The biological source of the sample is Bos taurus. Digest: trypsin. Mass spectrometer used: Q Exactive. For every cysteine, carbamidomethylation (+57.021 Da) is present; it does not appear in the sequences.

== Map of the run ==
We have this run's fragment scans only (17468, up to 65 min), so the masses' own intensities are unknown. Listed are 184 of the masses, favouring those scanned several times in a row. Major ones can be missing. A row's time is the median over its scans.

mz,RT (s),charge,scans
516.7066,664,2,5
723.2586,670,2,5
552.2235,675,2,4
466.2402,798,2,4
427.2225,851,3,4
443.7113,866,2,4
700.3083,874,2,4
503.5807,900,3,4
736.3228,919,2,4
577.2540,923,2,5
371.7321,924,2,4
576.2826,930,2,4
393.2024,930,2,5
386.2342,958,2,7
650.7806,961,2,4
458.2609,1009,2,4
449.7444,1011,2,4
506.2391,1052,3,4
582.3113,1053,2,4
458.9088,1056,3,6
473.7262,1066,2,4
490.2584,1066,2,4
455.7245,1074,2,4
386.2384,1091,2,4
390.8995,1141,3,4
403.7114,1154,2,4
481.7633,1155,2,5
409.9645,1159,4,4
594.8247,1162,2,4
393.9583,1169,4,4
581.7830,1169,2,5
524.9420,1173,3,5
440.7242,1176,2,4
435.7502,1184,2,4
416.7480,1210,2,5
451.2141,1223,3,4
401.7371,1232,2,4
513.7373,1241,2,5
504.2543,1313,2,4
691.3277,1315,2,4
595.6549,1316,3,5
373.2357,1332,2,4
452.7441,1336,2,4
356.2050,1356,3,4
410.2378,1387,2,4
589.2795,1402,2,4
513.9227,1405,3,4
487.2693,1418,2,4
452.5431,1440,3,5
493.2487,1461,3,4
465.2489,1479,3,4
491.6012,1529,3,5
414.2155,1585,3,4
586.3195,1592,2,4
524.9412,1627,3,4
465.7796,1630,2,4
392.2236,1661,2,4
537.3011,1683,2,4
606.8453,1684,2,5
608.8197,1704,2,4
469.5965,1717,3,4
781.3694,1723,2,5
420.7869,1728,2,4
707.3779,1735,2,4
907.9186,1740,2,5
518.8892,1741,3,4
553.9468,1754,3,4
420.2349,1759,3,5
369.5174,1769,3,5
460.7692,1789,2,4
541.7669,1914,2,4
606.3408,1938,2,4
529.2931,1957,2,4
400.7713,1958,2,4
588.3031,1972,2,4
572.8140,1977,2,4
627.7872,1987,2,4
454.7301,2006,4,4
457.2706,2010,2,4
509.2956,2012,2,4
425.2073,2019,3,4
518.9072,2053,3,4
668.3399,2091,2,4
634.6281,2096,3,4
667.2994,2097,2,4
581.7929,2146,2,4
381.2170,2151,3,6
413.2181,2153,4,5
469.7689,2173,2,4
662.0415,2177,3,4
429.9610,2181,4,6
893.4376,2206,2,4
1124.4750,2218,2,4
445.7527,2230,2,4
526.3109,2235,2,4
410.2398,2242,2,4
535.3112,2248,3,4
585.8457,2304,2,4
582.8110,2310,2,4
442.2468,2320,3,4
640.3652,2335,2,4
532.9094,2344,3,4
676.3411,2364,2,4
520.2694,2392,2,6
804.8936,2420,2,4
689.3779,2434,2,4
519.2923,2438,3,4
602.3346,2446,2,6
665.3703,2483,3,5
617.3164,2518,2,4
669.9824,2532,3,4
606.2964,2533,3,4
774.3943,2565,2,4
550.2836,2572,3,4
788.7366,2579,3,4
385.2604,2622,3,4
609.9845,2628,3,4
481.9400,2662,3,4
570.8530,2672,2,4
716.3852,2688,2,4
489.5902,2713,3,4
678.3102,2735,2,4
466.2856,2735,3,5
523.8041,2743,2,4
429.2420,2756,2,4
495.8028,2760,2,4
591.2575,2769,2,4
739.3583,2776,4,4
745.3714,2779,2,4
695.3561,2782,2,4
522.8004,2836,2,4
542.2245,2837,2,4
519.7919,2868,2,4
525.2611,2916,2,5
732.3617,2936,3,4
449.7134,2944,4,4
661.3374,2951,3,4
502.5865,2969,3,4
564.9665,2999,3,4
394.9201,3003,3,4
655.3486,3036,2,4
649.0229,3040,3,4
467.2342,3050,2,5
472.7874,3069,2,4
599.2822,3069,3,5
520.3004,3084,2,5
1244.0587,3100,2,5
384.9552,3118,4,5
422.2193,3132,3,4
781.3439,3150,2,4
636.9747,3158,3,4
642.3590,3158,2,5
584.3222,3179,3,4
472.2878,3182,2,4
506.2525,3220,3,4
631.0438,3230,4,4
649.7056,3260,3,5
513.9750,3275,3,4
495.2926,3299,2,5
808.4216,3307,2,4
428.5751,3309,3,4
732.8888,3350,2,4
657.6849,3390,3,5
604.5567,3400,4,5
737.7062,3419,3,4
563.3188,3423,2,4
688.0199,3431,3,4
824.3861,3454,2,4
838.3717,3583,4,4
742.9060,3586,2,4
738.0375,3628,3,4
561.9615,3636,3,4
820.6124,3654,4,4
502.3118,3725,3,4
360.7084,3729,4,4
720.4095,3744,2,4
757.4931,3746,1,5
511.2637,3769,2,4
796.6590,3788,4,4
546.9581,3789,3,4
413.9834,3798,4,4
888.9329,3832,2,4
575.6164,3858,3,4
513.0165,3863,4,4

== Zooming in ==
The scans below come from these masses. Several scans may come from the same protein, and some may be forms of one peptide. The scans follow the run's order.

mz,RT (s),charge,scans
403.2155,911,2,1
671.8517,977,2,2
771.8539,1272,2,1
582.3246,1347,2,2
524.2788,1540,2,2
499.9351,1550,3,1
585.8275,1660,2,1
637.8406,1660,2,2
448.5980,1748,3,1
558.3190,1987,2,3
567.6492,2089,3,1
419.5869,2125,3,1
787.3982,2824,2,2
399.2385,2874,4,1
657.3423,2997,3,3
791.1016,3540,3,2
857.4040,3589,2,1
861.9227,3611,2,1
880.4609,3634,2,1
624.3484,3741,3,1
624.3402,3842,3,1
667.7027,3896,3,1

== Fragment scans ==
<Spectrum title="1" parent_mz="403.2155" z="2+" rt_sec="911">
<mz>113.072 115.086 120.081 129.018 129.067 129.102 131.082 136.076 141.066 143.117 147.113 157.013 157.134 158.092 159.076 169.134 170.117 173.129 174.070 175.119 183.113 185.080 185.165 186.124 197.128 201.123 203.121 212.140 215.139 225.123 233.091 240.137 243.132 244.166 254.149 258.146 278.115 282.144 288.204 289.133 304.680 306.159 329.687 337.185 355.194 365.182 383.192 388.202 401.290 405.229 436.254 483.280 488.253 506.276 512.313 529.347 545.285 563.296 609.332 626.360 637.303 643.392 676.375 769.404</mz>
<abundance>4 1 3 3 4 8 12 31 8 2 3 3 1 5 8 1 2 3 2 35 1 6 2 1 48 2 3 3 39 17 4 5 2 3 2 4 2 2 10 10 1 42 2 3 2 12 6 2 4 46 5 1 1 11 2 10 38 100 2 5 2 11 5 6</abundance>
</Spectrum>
Labelled peaks:
m/z 175.119: y1 +R
m/z 306.159: y2 +M
m/z 405.229: y3 +V
m/z 506.276: y4 +T
m/z 563.296: y5 +G
m/z 676.375: y6 +L
m/z 243.132: b2 +EL
m/z 158.092: y1-NH3
m/z 289.133: y2-NH3
m/z 388.202: y3-NH3
m/z 545.285: y5-H2O
m/z 329.687: y6-H2O 2+
m/z 225.123: b2-H2O
m/z 282.144: b3-H2O
m/z 383.192: b4-H2O
m/z 215.139: a2
m/z 131.082: int(GT-CO)
m/z 141.066: int(GT-H2O)
m/z 159.076: int(GT)
m/z 173.129: int(TV-CO)
m/z 183.113: int(TV-H2O)
m/z 201.123: int(TV)
m/z 258.146: int(GTV)
Proposed sequence: ELGTVMR
How sure: 99%
Close rivals: none

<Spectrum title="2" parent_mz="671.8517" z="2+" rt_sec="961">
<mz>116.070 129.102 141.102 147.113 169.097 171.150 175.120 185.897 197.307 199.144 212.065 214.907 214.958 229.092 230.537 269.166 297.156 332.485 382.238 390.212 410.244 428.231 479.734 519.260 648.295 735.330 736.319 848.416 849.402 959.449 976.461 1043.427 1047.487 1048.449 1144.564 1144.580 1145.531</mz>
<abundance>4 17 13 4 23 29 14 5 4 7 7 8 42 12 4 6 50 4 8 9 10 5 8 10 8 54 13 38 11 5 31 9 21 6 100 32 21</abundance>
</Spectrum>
Labelled peaks:
m/z 175.120: y1 +R
m/z 390.212: y4 +GSA
m/z 519.260: y5 +E
m/z 648.295: y6 +E
m/z 735.330: y7 +S
m/z 848.416: y8 +L
m/z 976.461: y9 +Q
m/z 1144.564: y11 +PA
m/z 199.144: b2 +VV
m/z 959.449: y9-NH3
m/z 479.734: y9-H2O 2+
m/z 171.150: a2
m/z 141.102: int(PA-CO)
m/z 169.097: int(PA)
m/z 297.156: int(PAQ)
m/z 410.244: int(PAQL)
Proposed sequence: VVPAQLSEEGSAR
How sure: 99%
Close rivals: none

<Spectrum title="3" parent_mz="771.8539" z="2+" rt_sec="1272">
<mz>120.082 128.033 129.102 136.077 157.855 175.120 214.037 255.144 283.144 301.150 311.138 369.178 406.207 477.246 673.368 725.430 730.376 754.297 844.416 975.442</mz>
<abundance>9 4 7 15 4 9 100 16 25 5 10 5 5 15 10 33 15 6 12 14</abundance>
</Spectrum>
Labelled peaks:
m/z 175.120: y1 +R
m/z 406.207: y4 +GSS
m/z 477.246: y5 +A
m/z 673.368: y7 +PV
m/z 730.376: y8 +G
m/z 844.416: y9 +N
m/z 311.138: b2 +FY
m/z 283.144: a2
m/z 120.082: F immonium
m/z 136.077: Y immonium
Proposed sequence: FYEQMNGPVAGSSR
How sure: 99%
Close rivals: none

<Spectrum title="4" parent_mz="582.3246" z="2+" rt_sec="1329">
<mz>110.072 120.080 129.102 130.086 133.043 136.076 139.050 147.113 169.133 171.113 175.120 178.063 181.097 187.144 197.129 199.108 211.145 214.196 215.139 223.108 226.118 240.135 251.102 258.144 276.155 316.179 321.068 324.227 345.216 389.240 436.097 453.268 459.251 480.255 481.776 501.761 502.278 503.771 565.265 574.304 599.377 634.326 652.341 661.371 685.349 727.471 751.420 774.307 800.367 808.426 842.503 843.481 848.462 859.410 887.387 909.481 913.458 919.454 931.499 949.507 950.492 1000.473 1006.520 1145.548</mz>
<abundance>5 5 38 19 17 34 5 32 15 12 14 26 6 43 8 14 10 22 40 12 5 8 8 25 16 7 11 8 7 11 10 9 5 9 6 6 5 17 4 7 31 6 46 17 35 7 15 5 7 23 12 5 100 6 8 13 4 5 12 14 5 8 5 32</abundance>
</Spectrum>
Labelled peaks:
m/z 175.120: y1 +R
m/z 480.255: y4 +AYA
m/z 652.341: y6 +AT
m/z 751.420: y7 +V
m/z 848.462: y8 +P
m/z 949.507: y9 +T
m/z 215.139: b2 +TL
m/z 634.326: y6-H2O
m/z 931.499: y9-H2O
m/z 197.129: b2-H2O
m/z 187.144: a2
m/z 136.076: Y immonium
Proposed sequence: TLTPVATAYAR
How sure: 99%
Close rivals: none

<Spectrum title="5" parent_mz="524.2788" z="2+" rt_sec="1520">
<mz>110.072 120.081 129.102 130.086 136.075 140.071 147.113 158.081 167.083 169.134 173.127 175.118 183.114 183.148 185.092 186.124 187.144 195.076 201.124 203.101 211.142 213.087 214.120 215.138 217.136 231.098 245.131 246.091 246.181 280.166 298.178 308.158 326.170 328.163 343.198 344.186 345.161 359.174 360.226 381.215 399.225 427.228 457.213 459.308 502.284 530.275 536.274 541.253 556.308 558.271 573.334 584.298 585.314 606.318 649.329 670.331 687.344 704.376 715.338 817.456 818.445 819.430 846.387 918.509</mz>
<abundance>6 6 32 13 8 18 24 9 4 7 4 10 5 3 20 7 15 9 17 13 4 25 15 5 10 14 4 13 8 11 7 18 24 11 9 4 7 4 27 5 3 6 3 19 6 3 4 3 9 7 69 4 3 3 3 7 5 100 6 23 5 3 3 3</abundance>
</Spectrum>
Labelled peaks:
m/z 147.113: y1 +K
m/z 246.181: y2 +V
m/z 360.226: y3 +N
m/z 573.334: y5 +NV
m/z 704.376: y6 +M
m/z 817.456: y7 +I
m/z 918.509: y8 +T
m/z 231.098: b2 +ET
m/z 344.186: b3 +I
m/z 129.102: y1-H2O
m/z 130.086: y1-NH3
m/z 343.198: y3-NH3
m/z 556.308: y5-NH3
m/z 687.344: y6-NH3
m/z 213.087: b2-H2O
m/z 326.170: b3-H2O
m/z 457.213: b4-H2O
m/z 670.331: b6-H2O
m/z 203.101: a2
m/z 186.124: int(NV-CO)
m/z 187.144: int(TI-CO)
m/z 214.120: int(NV)
m/z 215.138: int(TI)
m/z 217.136: int(IM-CO)
m/z 245.131: int(IM)
m/z 246.091: int(MN)
m/z 328.163: int(NVN)
m/z 345.161: int(MNV)
m/z 359.174: int(IMN)
m/z 427.228: int(NVNV)
Proposed sequence: ETIMNVNVK
How sure: 99%
Close rivals: none

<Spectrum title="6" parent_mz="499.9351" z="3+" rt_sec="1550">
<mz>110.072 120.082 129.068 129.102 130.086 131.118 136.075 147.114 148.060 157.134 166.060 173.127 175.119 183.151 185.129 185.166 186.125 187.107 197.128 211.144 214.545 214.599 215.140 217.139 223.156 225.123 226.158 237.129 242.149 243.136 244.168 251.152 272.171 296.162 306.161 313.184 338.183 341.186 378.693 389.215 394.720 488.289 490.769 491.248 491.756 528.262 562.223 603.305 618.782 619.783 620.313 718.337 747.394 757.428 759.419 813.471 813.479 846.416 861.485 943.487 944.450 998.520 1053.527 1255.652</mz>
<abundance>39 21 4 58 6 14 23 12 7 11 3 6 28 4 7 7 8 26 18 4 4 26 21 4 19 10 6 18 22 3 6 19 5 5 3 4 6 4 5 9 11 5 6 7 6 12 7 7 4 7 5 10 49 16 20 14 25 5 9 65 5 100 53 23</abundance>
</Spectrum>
Labelled peaks:
m/z 175.119: y1 +R
m/z 389.215: y3 +VD
m/z 488.289: y4 +V
m/z 603.305: y5 +D
m/z 718.337: y6 +D
m/z 846.416: y7 +K
m/z 943.487: y8 +P
m/z 1255.652: y11 +ALQ
m/z 243.136: b2 +EL
m/z 1053.527: y9-H2O
m/z 225.123: b2-H2O
m/z 296.162: b3-H2O
m/z 215.140: a2
Proposed sequence: ELALQPKDDVVDR
How sure: 99%
Close rivals: none

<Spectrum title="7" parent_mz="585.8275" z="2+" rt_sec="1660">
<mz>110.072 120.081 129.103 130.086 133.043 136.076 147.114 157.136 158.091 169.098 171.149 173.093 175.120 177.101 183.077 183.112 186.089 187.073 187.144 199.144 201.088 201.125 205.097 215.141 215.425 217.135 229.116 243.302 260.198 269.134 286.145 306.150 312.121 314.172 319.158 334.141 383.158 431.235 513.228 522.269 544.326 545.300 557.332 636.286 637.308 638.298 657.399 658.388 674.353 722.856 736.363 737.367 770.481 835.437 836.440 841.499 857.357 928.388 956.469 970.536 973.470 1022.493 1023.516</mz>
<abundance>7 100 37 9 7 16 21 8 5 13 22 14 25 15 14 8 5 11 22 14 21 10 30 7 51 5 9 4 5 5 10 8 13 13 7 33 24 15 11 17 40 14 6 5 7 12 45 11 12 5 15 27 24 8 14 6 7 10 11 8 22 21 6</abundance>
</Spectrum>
Labelled peaks:
m/z 175.120: y1 +R
m/z 431.235: y3 +QQ
m/z 544.326: y4 +L
m/z 657.399: y5 +L
m/z 770.481: y6 +L
m/z 201.088: b2 +EA
m/z 158.091: y1-NH3
m/z 183.077: b2-H2O
m/z 312.121: b3-H2O
m/z 383.158: b4-H2O
m/z 173.093: a2
m/z 314.172: int(EAL)
Proposed sequence: EAEALLLQQR
How sure: 99%
Close rivals: none

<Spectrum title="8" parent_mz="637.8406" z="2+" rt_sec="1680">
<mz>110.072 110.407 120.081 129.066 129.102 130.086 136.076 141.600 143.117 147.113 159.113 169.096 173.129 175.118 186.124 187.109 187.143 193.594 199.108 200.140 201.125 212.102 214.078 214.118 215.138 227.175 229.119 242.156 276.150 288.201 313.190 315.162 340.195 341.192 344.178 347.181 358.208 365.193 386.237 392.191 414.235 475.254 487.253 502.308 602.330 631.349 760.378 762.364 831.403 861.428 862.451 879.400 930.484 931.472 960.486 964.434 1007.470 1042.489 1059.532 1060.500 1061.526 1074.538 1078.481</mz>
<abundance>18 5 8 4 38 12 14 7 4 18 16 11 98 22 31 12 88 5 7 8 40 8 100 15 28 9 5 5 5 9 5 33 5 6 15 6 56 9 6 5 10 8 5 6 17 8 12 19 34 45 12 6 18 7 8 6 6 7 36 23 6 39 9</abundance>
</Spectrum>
Labelled peaks:
m/z 147.113: y1 +K
m/z 358.208: y3 +PN
m/z 487.253: y4 +E
m/z 762.364: y6 +QF
m/z 1074.538: y9 +NVV
m/z 201.125: b2 +TV
m/z 315.162: b3 +N
m/z 414.235: b4 +V
m/z 129.102: y1-H2O
m/z 130.086: y1-NH3
m/z 340.195: y3-H2O
m/z 173.129: a2
m/z 386.237: a4
m/z 120.081: F immonium
Proposed sequence: TVNVVQFEPNK
How sure: 99%
Close rivals: none

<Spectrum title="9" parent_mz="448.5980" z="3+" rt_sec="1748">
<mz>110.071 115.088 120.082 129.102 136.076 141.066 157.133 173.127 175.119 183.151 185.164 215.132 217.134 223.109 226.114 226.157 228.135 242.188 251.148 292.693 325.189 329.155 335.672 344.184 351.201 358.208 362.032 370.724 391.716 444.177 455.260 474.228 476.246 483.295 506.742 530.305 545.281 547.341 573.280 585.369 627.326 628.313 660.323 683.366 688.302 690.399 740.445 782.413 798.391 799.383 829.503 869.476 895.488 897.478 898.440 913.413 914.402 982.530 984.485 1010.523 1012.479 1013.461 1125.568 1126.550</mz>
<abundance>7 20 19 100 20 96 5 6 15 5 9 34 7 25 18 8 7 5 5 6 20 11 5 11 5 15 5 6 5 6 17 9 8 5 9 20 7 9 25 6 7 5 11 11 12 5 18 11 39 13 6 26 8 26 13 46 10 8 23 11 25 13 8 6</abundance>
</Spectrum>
Labelled peaks:
m/z 175.119: y1 +R
m/z 530.305: y5
m/z 740.445: y7 +PI
m/z 370.724: y7 2+
m/z 483.295: y9 2+ +PK
m/z 547.341: y10 2+ +K
m/z 476.246: b4
m/z 351.201: b6 2+ +KP
m/z 223.109: a2
m/z 136.076: Y immonium
Proposed sequence: SYKPKPIGNLAR
How sure: 90%
Close rivals: none

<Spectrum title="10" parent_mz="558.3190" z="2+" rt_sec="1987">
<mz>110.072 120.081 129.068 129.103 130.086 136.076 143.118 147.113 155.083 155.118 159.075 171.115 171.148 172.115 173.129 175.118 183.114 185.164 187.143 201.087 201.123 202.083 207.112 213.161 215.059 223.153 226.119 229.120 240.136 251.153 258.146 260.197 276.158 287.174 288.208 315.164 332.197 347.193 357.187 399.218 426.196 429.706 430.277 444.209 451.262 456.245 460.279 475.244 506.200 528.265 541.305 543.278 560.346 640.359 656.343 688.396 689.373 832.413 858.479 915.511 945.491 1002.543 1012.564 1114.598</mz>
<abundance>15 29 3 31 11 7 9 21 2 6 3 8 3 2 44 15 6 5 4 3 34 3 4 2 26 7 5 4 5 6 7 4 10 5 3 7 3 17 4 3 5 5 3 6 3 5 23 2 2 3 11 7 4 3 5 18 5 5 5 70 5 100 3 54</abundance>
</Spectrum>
Labelled peaks:
m/z 147.113: y1 +K
m/z 276.158: y2 +E
m/z 347.193: y3 +A
m/z 460.279: y4 +L
m/z 688.396: y6 +EV
m/z 858.479: y8 +GL
m/z 915.511: y9 +G
m/z 1002.543: y10 +S
m/z 201.123: b2 +IS
m/z 258.146: b3 +G
m/z 315.164: b4 +G
m/z 129.103: y1-H2O
m/z 130.086: y1-NH3
m/z 183.114: b2-H2O
m/z 240.136: b3-H2O
m/z 173.129: a2
m/z 287.174: a4
m/z 143.118: int(GL-CO)
m/z 171.115: int(GL)
m/z 185.164: int(VL-CO)
m/z 201.087: int(AE)
m/z 202.083: int(SGG)
m/z 213.161: int(VL)
m/z 229.120: int(EV)
Proposed sequence: ISGGLEVLAEK
How sure: 99%
Close rivals: none

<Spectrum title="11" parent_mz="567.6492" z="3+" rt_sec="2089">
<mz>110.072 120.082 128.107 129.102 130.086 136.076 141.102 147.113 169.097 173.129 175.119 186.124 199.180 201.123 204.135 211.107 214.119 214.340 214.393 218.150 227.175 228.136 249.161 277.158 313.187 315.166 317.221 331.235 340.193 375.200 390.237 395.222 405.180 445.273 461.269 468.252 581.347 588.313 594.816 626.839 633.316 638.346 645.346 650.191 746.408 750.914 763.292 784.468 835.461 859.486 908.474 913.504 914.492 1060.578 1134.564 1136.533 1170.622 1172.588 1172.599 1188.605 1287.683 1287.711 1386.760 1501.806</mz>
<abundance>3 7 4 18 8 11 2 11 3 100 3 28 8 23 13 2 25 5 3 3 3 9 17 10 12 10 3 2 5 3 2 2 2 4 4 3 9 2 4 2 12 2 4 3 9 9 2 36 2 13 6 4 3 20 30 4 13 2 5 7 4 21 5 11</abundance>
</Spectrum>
Against scan 8, the neutral mass is about 426.26 Da heavier. Recurring here: that scan's b2, b3 and y1. Shifted by that mass: that scan's y3 to 784.468 (y8 here), y4 to 913.504 (y9 here).
Labelled peaks:
m/z 147.113: y1 +K
m/z 204.135: y2 +G
m/z 317.221: y3 +I
m/z 445.273: y5 +GA
m/z 784.468: y8 +PNK
m/z 913.504: y9 +E
m/z 1060.578: y10 +F
m/z 594.816: y11 2+ +Q
m/z 1287.711: y12 +V
m/z 1386.760: y13 +V
m/z 750.914: y14 2+ +N
m/z 201.123: b2 +TV
m/z 315.166: b3 +N
m/z 129.102: y1-H2O
m/z 130.086: y1-NH3
m/z 186.124: y2-H2O
m/z 1170.622: y11-H2O
m/z 173.129: a2
m/z 214.119: int(VN)
m/z 228.136: int(VQ)
m/z 313.187: int(VNV)
m/z 375.200: int(VQF)
m/z 405.180: int(QFE)
m/z 120.082: F immonium
Proposed sequence: TVNVVQFEPNKGAIGK
How sure: 99%
Close rivals: none

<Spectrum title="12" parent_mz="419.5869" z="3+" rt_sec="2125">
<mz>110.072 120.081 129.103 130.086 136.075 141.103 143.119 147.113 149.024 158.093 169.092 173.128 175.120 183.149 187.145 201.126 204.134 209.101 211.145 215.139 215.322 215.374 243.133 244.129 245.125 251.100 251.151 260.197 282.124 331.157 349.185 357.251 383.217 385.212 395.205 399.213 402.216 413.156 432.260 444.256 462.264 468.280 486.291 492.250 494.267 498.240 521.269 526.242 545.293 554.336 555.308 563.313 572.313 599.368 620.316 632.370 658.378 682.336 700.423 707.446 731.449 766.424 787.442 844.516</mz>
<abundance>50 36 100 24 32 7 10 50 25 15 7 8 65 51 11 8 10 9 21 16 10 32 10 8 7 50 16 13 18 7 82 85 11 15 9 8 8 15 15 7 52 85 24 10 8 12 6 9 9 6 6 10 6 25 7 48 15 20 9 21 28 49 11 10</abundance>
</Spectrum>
Labelled peaks:
m/z 147.113: y1 +K
m/z 260.197: y2 +L
m/z 357.251: y3 +P
m/z 486.291: y4 +E
m/z 599.368: y5 +I
m/z 700.423: y6 +T
m/z 787.442: y7 +S
m/z 658.378: b6
m/z 129.103: y1-H2O
m/z 130.086: y1-NH3
m/z 468.280: y4-H2O
Proposed sequence: IKDLSTIEPLK
How sure: 70%
Close rivals: LKDISTLEPLK 30%
Likely also present: MGSHLVGIISSR, 3+, precursor 419.56. Ions: y1 175.120, y3 349.185, y4 462.264, b5 526.242, y6 632.370, b7 682.336

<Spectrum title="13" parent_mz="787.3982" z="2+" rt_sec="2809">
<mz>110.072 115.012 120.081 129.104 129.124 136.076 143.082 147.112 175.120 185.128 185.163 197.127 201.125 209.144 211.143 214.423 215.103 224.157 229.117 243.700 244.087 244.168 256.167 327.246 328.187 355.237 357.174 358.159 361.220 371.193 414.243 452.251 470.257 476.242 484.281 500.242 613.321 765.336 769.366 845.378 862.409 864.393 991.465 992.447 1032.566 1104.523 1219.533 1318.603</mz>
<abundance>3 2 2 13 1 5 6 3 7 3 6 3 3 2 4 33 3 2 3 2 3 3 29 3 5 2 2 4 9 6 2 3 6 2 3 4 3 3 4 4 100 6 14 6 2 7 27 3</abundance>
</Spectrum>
Labelled peaks:
m/z 175.120: y1 +R
m/z 361.220: y3 +SV
m/z 476.242: y4 +D
m/z 862.409: y8
m/z 991.465: y9 +E
m/z 1104.523: y10 +L
m/z 143.082: b2 +AA
m/z 256.167: b3 +L
m/z 355.237: b4 +V
m/z 470.257: b5 +D
m/z 845.378: y8-NH3
m/z 452.251: b5-H2O
m/z 185.128: int(AL)
m/z 201.125: int(DL-CO)
m/z 215.103: int(VD)
m/z 229.117: int(DL)
m/z 328.187: int(LVD)
m/z 358.159: int(DLE)
Proposed sequence: AALVDLEPGTMDSVR
How sure: 99%
Close rivals: none

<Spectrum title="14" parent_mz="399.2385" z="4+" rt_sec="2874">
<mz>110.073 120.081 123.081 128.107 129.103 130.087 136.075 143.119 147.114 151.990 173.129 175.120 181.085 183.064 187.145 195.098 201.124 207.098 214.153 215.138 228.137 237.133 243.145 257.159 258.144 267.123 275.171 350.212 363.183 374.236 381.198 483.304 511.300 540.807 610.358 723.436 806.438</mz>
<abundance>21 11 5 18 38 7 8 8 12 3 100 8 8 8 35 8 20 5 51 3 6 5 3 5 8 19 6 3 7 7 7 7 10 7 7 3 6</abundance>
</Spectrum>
Labelled peaks:
m/z 147.114: y1 +K
m/z 275.171: y2 +Q
m/z 374.236: y3 +V
m/z 511.300: y4 +H
m/z 610.358: y5 +V
m/z 483.304: y9 2+
m/z 540.807: y10 2+ +D
m/z 201.124: b2 +SI
m/z 129.103: y1-H2O
m/z 130.087: y1-NH3
m/z 257.159: y2-H2O
m/z 258.144: y2-NH3
m/z 173.129: a2
m/z 187.145: int(TL-CO)
m/z 215.138: int(TL)
m/z 237.133: int(VH)
m/z 243.145: int(GGK)
m/z 110.073: H immonium
Proposed sequence: SIVTLDGGKLVHVQK
How sure: 99%
Close rivals: none

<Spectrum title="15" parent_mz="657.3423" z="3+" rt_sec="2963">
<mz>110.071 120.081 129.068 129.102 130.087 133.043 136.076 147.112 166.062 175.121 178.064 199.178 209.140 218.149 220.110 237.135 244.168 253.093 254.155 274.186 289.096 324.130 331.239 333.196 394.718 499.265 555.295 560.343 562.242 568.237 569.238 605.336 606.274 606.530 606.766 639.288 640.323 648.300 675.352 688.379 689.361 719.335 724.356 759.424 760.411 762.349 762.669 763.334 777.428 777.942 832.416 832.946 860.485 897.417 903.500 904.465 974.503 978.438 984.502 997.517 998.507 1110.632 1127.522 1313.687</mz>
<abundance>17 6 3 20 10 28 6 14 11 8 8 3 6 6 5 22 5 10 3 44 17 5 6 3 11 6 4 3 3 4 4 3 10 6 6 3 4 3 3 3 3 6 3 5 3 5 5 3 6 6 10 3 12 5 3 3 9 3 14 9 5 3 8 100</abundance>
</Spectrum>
Labelled peaks:
m/z 175.121: y1 +R
m/z 274.186: y2 +V
m/z 759.424: y7
m/z 860.485: y8 +T
m/z 499.265: y9 2+ +H
m/z 1110.632: y10 +I
m/z 777.428: y15 2+
m/z 129.068: b2 +GA
m/z 289.096: b3 +C
m/z 832.946: y16-NH3 2+
m/z 110.071: H immonium
m/z 133.043: C(cam) immonium
Proposed sequence: GACQGTSVVIHTASVIDVR
How sure: 99%
Close rivals: none

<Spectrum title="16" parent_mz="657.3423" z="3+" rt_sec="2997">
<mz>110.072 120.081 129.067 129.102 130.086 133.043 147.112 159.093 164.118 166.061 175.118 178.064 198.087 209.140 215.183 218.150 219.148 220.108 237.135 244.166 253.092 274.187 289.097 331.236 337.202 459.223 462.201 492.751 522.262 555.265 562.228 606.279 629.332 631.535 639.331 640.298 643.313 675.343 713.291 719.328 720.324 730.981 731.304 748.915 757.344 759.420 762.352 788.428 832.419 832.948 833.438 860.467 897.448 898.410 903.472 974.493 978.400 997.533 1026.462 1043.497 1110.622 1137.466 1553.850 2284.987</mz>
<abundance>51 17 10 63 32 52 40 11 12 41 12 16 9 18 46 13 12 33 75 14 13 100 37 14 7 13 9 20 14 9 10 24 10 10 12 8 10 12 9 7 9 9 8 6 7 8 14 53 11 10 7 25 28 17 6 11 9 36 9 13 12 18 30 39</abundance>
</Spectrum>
The same precursor as scan 15. Recurring here: that scan's b2, b3, y1, y2, y7, y8 and y10.
Labelled peaks:
m/z 175.118: y1 +R
m/z 274.187: y2 +V
m/z 759.420: y7
m/z 860.467: y8 +T
m/z 997.533: y9 +H
m/z 1110.622: y10 +I
m/z 748.915: y14 2+
m/z 1553.850: y15 +G
m/z 129.067: b2 +GA
m/z 289.097: b3 +C
m/z 832.948: y16-NH3 2+
m/z 110.072: H immonium
m/z 133.043: C(cam) immonium
Proposed sequence: GACQGTSVVIHTASVIDVR
How sure: 99%
Close rivals: none

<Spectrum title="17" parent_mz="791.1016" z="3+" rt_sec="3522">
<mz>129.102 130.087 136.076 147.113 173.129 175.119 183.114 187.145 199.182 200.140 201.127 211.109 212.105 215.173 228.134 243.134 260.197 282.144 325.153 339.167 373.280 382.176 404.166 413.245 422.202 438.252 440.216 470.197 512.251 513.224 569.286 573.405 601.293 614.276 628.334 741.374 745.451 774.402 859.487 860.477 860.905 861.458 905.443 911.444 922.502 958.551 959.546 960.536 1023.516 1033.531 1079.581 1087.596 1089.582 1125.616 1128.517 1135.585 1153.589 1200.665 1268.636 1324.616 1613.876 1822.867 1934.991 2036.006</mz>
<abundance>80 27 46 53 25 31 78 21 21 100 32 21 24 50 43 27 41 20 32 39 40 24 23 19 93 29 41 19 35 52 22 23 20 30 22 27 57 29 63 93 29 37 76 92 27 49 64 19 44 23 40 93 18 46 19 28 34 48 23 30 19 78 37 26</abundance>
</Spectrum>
Labelled peaks:
m/z 147.113: y1 +K
m/z 260.197: y2 +I
m/z 373.280: y3 +I
m/z 187.145: y3 2+
m/z 745.451: y7
m/z 859.487: y8 +N
m/z 958.551: y9 +V
m/z 1087.596: y10 +E
m/z 228.134: b2 +QV
m/z 129.102: y1-H2O
m/z 130.087: y1-NH3
m/z 211.109: b2-NH3
m/z 382.176: b4-NH3
m/z 741.374: b7-H2O
m/z 1153.589: b11-H2O
m/z 200.140: a2
Proposed sequence: QVGNMTKPTTIIEVNGDTVIIK
How sure: 90%
Close rivals: none

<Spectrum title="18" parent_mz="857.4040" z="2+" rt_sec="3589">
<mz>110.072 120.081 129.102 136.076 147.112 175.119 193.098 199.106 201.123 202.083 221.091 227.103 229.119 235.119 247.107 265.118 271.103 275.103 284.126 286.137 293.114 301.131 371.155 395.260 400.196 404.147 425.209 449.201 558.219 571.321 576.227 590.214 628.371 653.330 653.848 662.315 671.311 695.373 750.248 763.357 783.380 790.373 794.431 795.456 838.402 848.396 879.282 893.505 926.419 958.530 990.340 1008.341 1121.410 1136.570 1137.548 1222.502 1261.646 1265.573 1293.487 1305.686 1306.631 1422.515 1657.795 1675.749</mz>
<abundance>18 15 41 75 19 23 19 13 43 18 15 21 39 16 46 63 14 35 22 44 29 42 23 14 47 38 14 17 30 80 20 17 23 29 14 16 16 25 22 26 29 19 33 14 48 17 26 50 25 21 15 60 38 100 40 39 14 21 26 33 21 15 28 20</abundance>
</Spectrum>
Labelled peaks:
m/z 147.112: y1 +K
m/z 662.315: y5
m/z 763.357: y6 +T
m/z 926.419: y7 +Y
m/z 1136.570: y9 +PL
m/z 229.119: b2 +DL
m/z 286.137: b3 +G
m/z 449.201: b4 +Y
m/z 129.102: y1-H2O
m/z 201.123: a2
m/z 848.396: precursor-H2O 2+
m/z 790.373: int(PLYTWE)
m/z 136.076: Y immonium
Proposed sequence: DLGYEPLYTWEEAK
How sure: 99%
Close rivals: none

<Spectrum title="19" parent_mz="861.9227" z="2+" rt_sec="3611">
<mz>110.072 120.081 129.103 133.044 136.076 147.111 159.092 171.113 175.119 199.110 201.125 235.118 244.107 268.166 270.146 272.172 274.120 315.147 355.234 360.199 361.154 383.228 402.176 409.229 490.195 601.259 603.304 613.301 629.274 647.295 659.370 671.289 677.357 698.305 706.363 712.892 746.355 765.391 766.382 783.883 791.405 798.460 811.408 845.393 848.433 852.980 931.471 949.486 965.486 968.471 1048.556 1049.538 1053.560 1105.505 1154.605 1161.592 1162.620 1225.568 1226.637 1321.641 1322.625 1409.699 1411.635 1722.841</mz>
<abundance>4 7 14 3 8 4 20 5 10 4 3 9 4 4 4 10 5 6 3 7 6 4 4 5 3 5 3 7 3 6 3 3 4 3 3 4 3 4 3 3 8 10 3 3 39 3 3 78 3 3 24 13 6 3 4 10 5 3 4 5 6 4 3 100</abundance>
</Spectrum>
Labelled peaks:
m/z 175.119: y1 +R
m/z 360.199: y3 +GQ
m/z 791.405: y8
m/z 848.433: y9 +G
m/z 949.486: y10 +T
m/z 1048.556: y11 +V
m/z 315.147: b3 +AGW
m/z 402.176: b4 +S
m/z 931.471: y10-H2O
m/z 1722.841: precursor
m/z 361.154: int(SCL)
m/z 120.081: F immonium
m/z 133.044: C(cam) immonium
m/z 159.092: W immonium
Proposed sequence: AGWSCLVTGGGGFLGQR
How sure: 99%
Close rivals: none

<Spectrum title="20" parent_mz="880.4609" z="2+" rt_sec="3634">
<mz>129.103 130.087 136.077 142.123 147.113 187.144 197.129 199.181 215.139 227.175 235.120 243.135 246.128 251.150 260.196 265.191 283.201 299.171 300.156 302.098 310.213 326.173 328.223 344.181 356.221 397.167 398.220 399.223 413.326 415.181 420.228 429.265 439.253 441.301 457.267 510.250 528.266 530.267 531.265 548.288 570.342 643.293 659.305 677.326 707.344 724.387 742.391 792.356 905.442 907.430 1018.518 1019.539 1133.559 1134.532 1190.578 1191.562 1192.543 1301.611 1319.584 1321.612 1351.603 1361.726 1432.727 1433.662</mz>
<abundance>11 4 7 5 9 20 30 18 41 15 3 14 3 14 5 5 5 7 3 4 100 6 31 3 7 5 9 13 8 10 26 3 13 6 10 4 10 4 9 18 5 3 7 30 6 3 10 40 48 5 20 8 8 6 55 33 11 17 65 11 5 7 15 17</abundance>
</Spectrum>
Labelled peaks:
m/z 147.113: y1 +K
m/z 260.196: y2 +L
m/z 420.228: y3 +C
m/z 548.288: y4 +Q
m/z 677.326: y5 +E
m/z 792.356: y6 +D
m/z 905.442: y7 +L
m/z 1018.518: y8 +I
m/z 1133.559: y9 +D
m/z 1190.578: y10 +G
m/z 1432.727: y12 +LE
m/z 215.139: b2 +LT
m/z 328.223: b3 +L
m/z 441.301: b4 +L
m/z 570.342: b5 +E
m/z 742.391: b7 +GD
m/z 129.103: y1-H2O
m/z 130.087: y1-NH3
m/z 531.265: y4-NH3
m/z 659.305: y5-H2O
m/z 1301.611: y11-H2O
m/z 197.129: b2-H2O
m/z 310.213: b3-H2O
m/z 724.387: b7-H2O
m/z 187.144: a2
m/z 199.181: int(LL-CO)
m/z 227.175: int(LL)
m/z 243.135: int(LE)
m/z 300.156: int(LEG)
m/z 302.098: int(EGD)
m/z 356.221: int(LLE)
m/z 399.223: int(GDIL)
m/z 415.181: int(LEGD)
m/z 457.267: int(TLLE)
Proposed sequence: LTLLEGDILDEQCLK
How sure: 99%
Close rivals: none

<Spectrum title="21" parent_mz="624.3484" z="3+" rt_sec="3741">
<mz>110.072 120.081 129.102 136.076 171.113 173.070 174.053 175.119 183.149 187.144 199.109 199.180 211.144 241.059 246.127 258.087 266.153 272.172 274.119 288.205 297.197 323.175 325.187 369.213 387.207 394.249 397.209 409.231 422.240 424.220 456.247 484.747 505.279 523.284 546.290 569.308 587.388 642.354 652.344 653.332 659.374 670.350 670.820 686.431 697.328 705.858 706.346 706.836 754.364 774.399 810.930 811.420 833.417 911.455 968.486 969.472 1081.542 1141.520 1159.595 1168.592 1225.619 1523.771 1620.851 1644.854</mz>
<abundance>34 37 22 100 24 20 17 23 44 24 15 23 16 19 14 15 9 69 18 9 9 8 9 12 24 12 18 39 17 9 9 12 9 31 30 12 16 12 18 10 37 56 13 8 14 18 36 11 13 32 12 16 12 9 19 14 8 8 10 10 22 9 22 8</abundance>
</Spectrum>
Labelled peaks:
m/z 175.119: y1 +R
m/z 288.205: y2 +I
m/z 1159.595: y9
m/z 1644.854: y13
m/z 387.207: b3 +IIC
m/z 199.180: a2
Proposed sequence: IICLLVEEKDLQEIR
How sure: 90%
Close rivals: none

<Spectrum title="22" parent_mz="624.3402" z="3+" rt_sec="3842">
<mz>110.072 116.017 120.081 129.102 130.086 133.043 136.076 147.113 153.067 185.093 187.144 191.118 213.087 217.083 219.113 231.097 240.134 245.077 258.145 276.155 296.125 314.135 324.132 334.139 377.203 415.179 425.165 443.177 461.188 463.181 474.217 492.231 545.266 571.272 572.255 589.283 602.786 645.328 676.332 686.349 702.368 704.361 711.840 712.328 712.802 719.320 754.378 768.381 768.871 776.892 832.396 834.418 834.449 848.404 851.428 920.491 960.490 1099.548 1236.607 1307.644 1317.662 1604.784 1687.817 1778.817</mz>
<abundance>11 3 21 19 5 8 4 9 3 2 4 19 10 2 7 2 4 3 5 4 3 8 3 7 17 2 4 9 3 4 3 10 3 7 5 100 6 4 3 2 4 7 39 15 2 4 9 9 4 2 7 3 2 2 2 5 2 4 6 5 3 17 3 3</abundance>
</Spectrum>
Labelled peaks:
m/z 147.113: y1 +K
m/z 920.491: y7
m/z 1307.644: y11
m/z 129.102: y1-H2O
m/z 130.086: y1-NH3
m/z 645.328: y11-H2O 2+
m/z 702.368: y12-NH3 2+
m/z 834.449: b8-H2O
m/z 110.072: H immonium
m/z 120.081: F immonium
m/z 136.076: Y immonium
Proposed sequence: HLVTLSNSVFTFSYKK
How sure: 60%
Close rivals: anything else 40%
Likely also present: AFDEKLFTFHADICTLPDTEK, 4+, precursor 625.30. Ions: b2 219.113, y2 276.155, b3 334.139, y3 377.203, b4 463.181, y4 492.231, y5 589.283, b6 704.361, b7 851.428, b9 1099.548, b10 1236.607

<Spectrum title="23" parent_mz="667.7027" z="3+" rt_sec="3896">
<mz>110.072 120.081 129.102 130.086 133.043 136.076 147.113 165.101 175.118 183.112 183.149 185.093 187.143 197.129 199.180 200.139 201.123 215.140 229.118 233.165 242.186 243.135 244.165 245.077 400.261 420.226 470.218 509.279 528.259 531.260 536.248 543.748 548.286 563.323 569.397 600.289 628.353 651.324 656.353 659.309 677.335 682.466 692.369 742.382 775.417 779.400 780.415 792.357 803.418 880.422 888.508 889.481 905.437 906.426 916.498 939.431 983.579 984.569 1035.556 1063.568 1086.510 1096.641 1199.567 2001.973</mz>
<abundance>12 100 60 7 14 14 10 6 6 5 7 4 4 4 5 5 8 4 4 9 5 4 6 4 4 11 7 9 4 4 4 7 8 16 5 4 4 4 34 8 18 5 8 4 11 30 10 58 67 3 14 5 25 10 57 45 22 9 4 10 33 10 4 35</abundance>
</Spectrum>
Relative to scan 20, the neutral mass is about 241.18 Da heavier. Recurring here: scan 20's y1, y3, y4, y5, y6 and y7. Moved by the same mass: that scan's b3 to 569.397 (b5 here), b7 to 983.579 (b9 here).
Labelled peaks:
m/z 147.113: y1 +K
m/z 420.226: y3 +CL
m/z 548.286: y4 +Q
m/z 677.335: y5 +E
m/z 792.357: y6 +D
m/z 905.437: y7 +L
m/z 242.186: b2 +IK
m/z 569.397: b5 +LTL
m/z 983.579: b9
m/z 1096.641: b10 +I
m/z 129.102: y1-H2O
m/z 130.086: y1-NH3
m/z 531.260: y4-NH3
m/z 659.309: y5-H2O
m/z 133.043: C(cam) immonium
Proposed sequence: IKLTLLEGDILDEQCLK
How sure: 99%
Close rivals: none
Likely also present: RPPSAFFLFCSEYRPK, 3+, precursor 668.00. Ions: y2 244.165, b5 509.279, b6 656.353, y5 692.369, y6 779.400, b7 803.418, b8 916.498, y7 939.431, b9 1063.568, y8 1086.510

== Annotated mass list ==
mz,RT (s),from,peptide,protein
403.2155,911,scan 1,ELGTVMR,CALM
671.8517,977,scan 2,VVPAQLSEEGSAR,EIF4B
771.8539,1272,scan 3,FYEQMNGPVAGSSR,EEF1D
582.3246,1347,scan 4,TLTPVATAYAR,ATIC
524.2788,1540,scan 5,ETIMNVNVK,HSD3B
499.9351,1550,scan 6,ELALQPKDDVVDR,GARS1
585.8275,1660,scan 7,EAEALLLQQR,PPL
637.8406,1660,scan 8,TVNVVQFEPNK,GARS1
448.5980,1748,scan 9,SYKPKPIGNLAR,MTHFD1
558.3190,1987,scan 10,ISGGLEVLAEK,ANP32A
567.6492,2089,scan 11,TVNVVQFEPNKGAIGK,GARS1
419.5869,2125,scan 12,IKDLSTIEPLK (I or L uncertain),ANP32A (or a close relative)
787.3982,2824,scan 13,AALVDLEPGTMDSVR,TUBB6
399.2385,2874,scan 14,SIVTLDGGKLVHVQK,FABP3
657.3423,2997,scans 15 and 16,GACQGTSVVIHTASVIDVR,HSD3B
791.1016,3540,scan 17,QVGNMTKPTTIIEVNGDTVIIK,FABP3
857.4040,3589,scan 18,DLGYEPLYTWEEAK,HSD3B
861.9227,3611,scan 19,AGWSCLVTGGGGFLGQR,HSD3B
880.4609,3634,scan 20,LTLLEGDILDEQCLK,HSD3B
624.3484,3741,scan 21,IICLLVEEKDLQEIR,HSD3B
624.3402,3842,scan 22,HLVTLSNSVFTFSYKK (uncertain),"HSD3B, if the peptide is right"
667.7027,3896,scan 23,IKLTLLEGDILDEQCLK,HSD3B

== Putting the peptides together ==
- Scans 5, 15, 16, 18, 19, 20, 21 and 23: 7 peptides of 3 beta-hydroxysteroid dehydrogenase/Delta 5-->4-isomerase (HSD3B, P14893). These scans cover residues 2-33, 54-89, 95-103 and 337-350 of its 373 residues. Scan 22 may belong here too.
- Scans 6, 8 and 11: 3 peptides of Glycine--tRNA ligase (GARS1, A5D7A2). These scans cover residues 109-121 and 491-506 of its 739 residues.
- Scans 10 and 12: 2 peptides of Acidic leucine-rich nuclear phosphoprotein 32 family member A (ANP32A, P51122). These scans cover residues 76-86 and 100-110 of its 249 residues. 1 of the peptides could also come from a close relative.
- Scans 14 and 17: 2 peptides of Fatty acid-binding protein, heart (FABP3, P10790). These scans cover residues 32-53 and 83-97 of its 133 residues.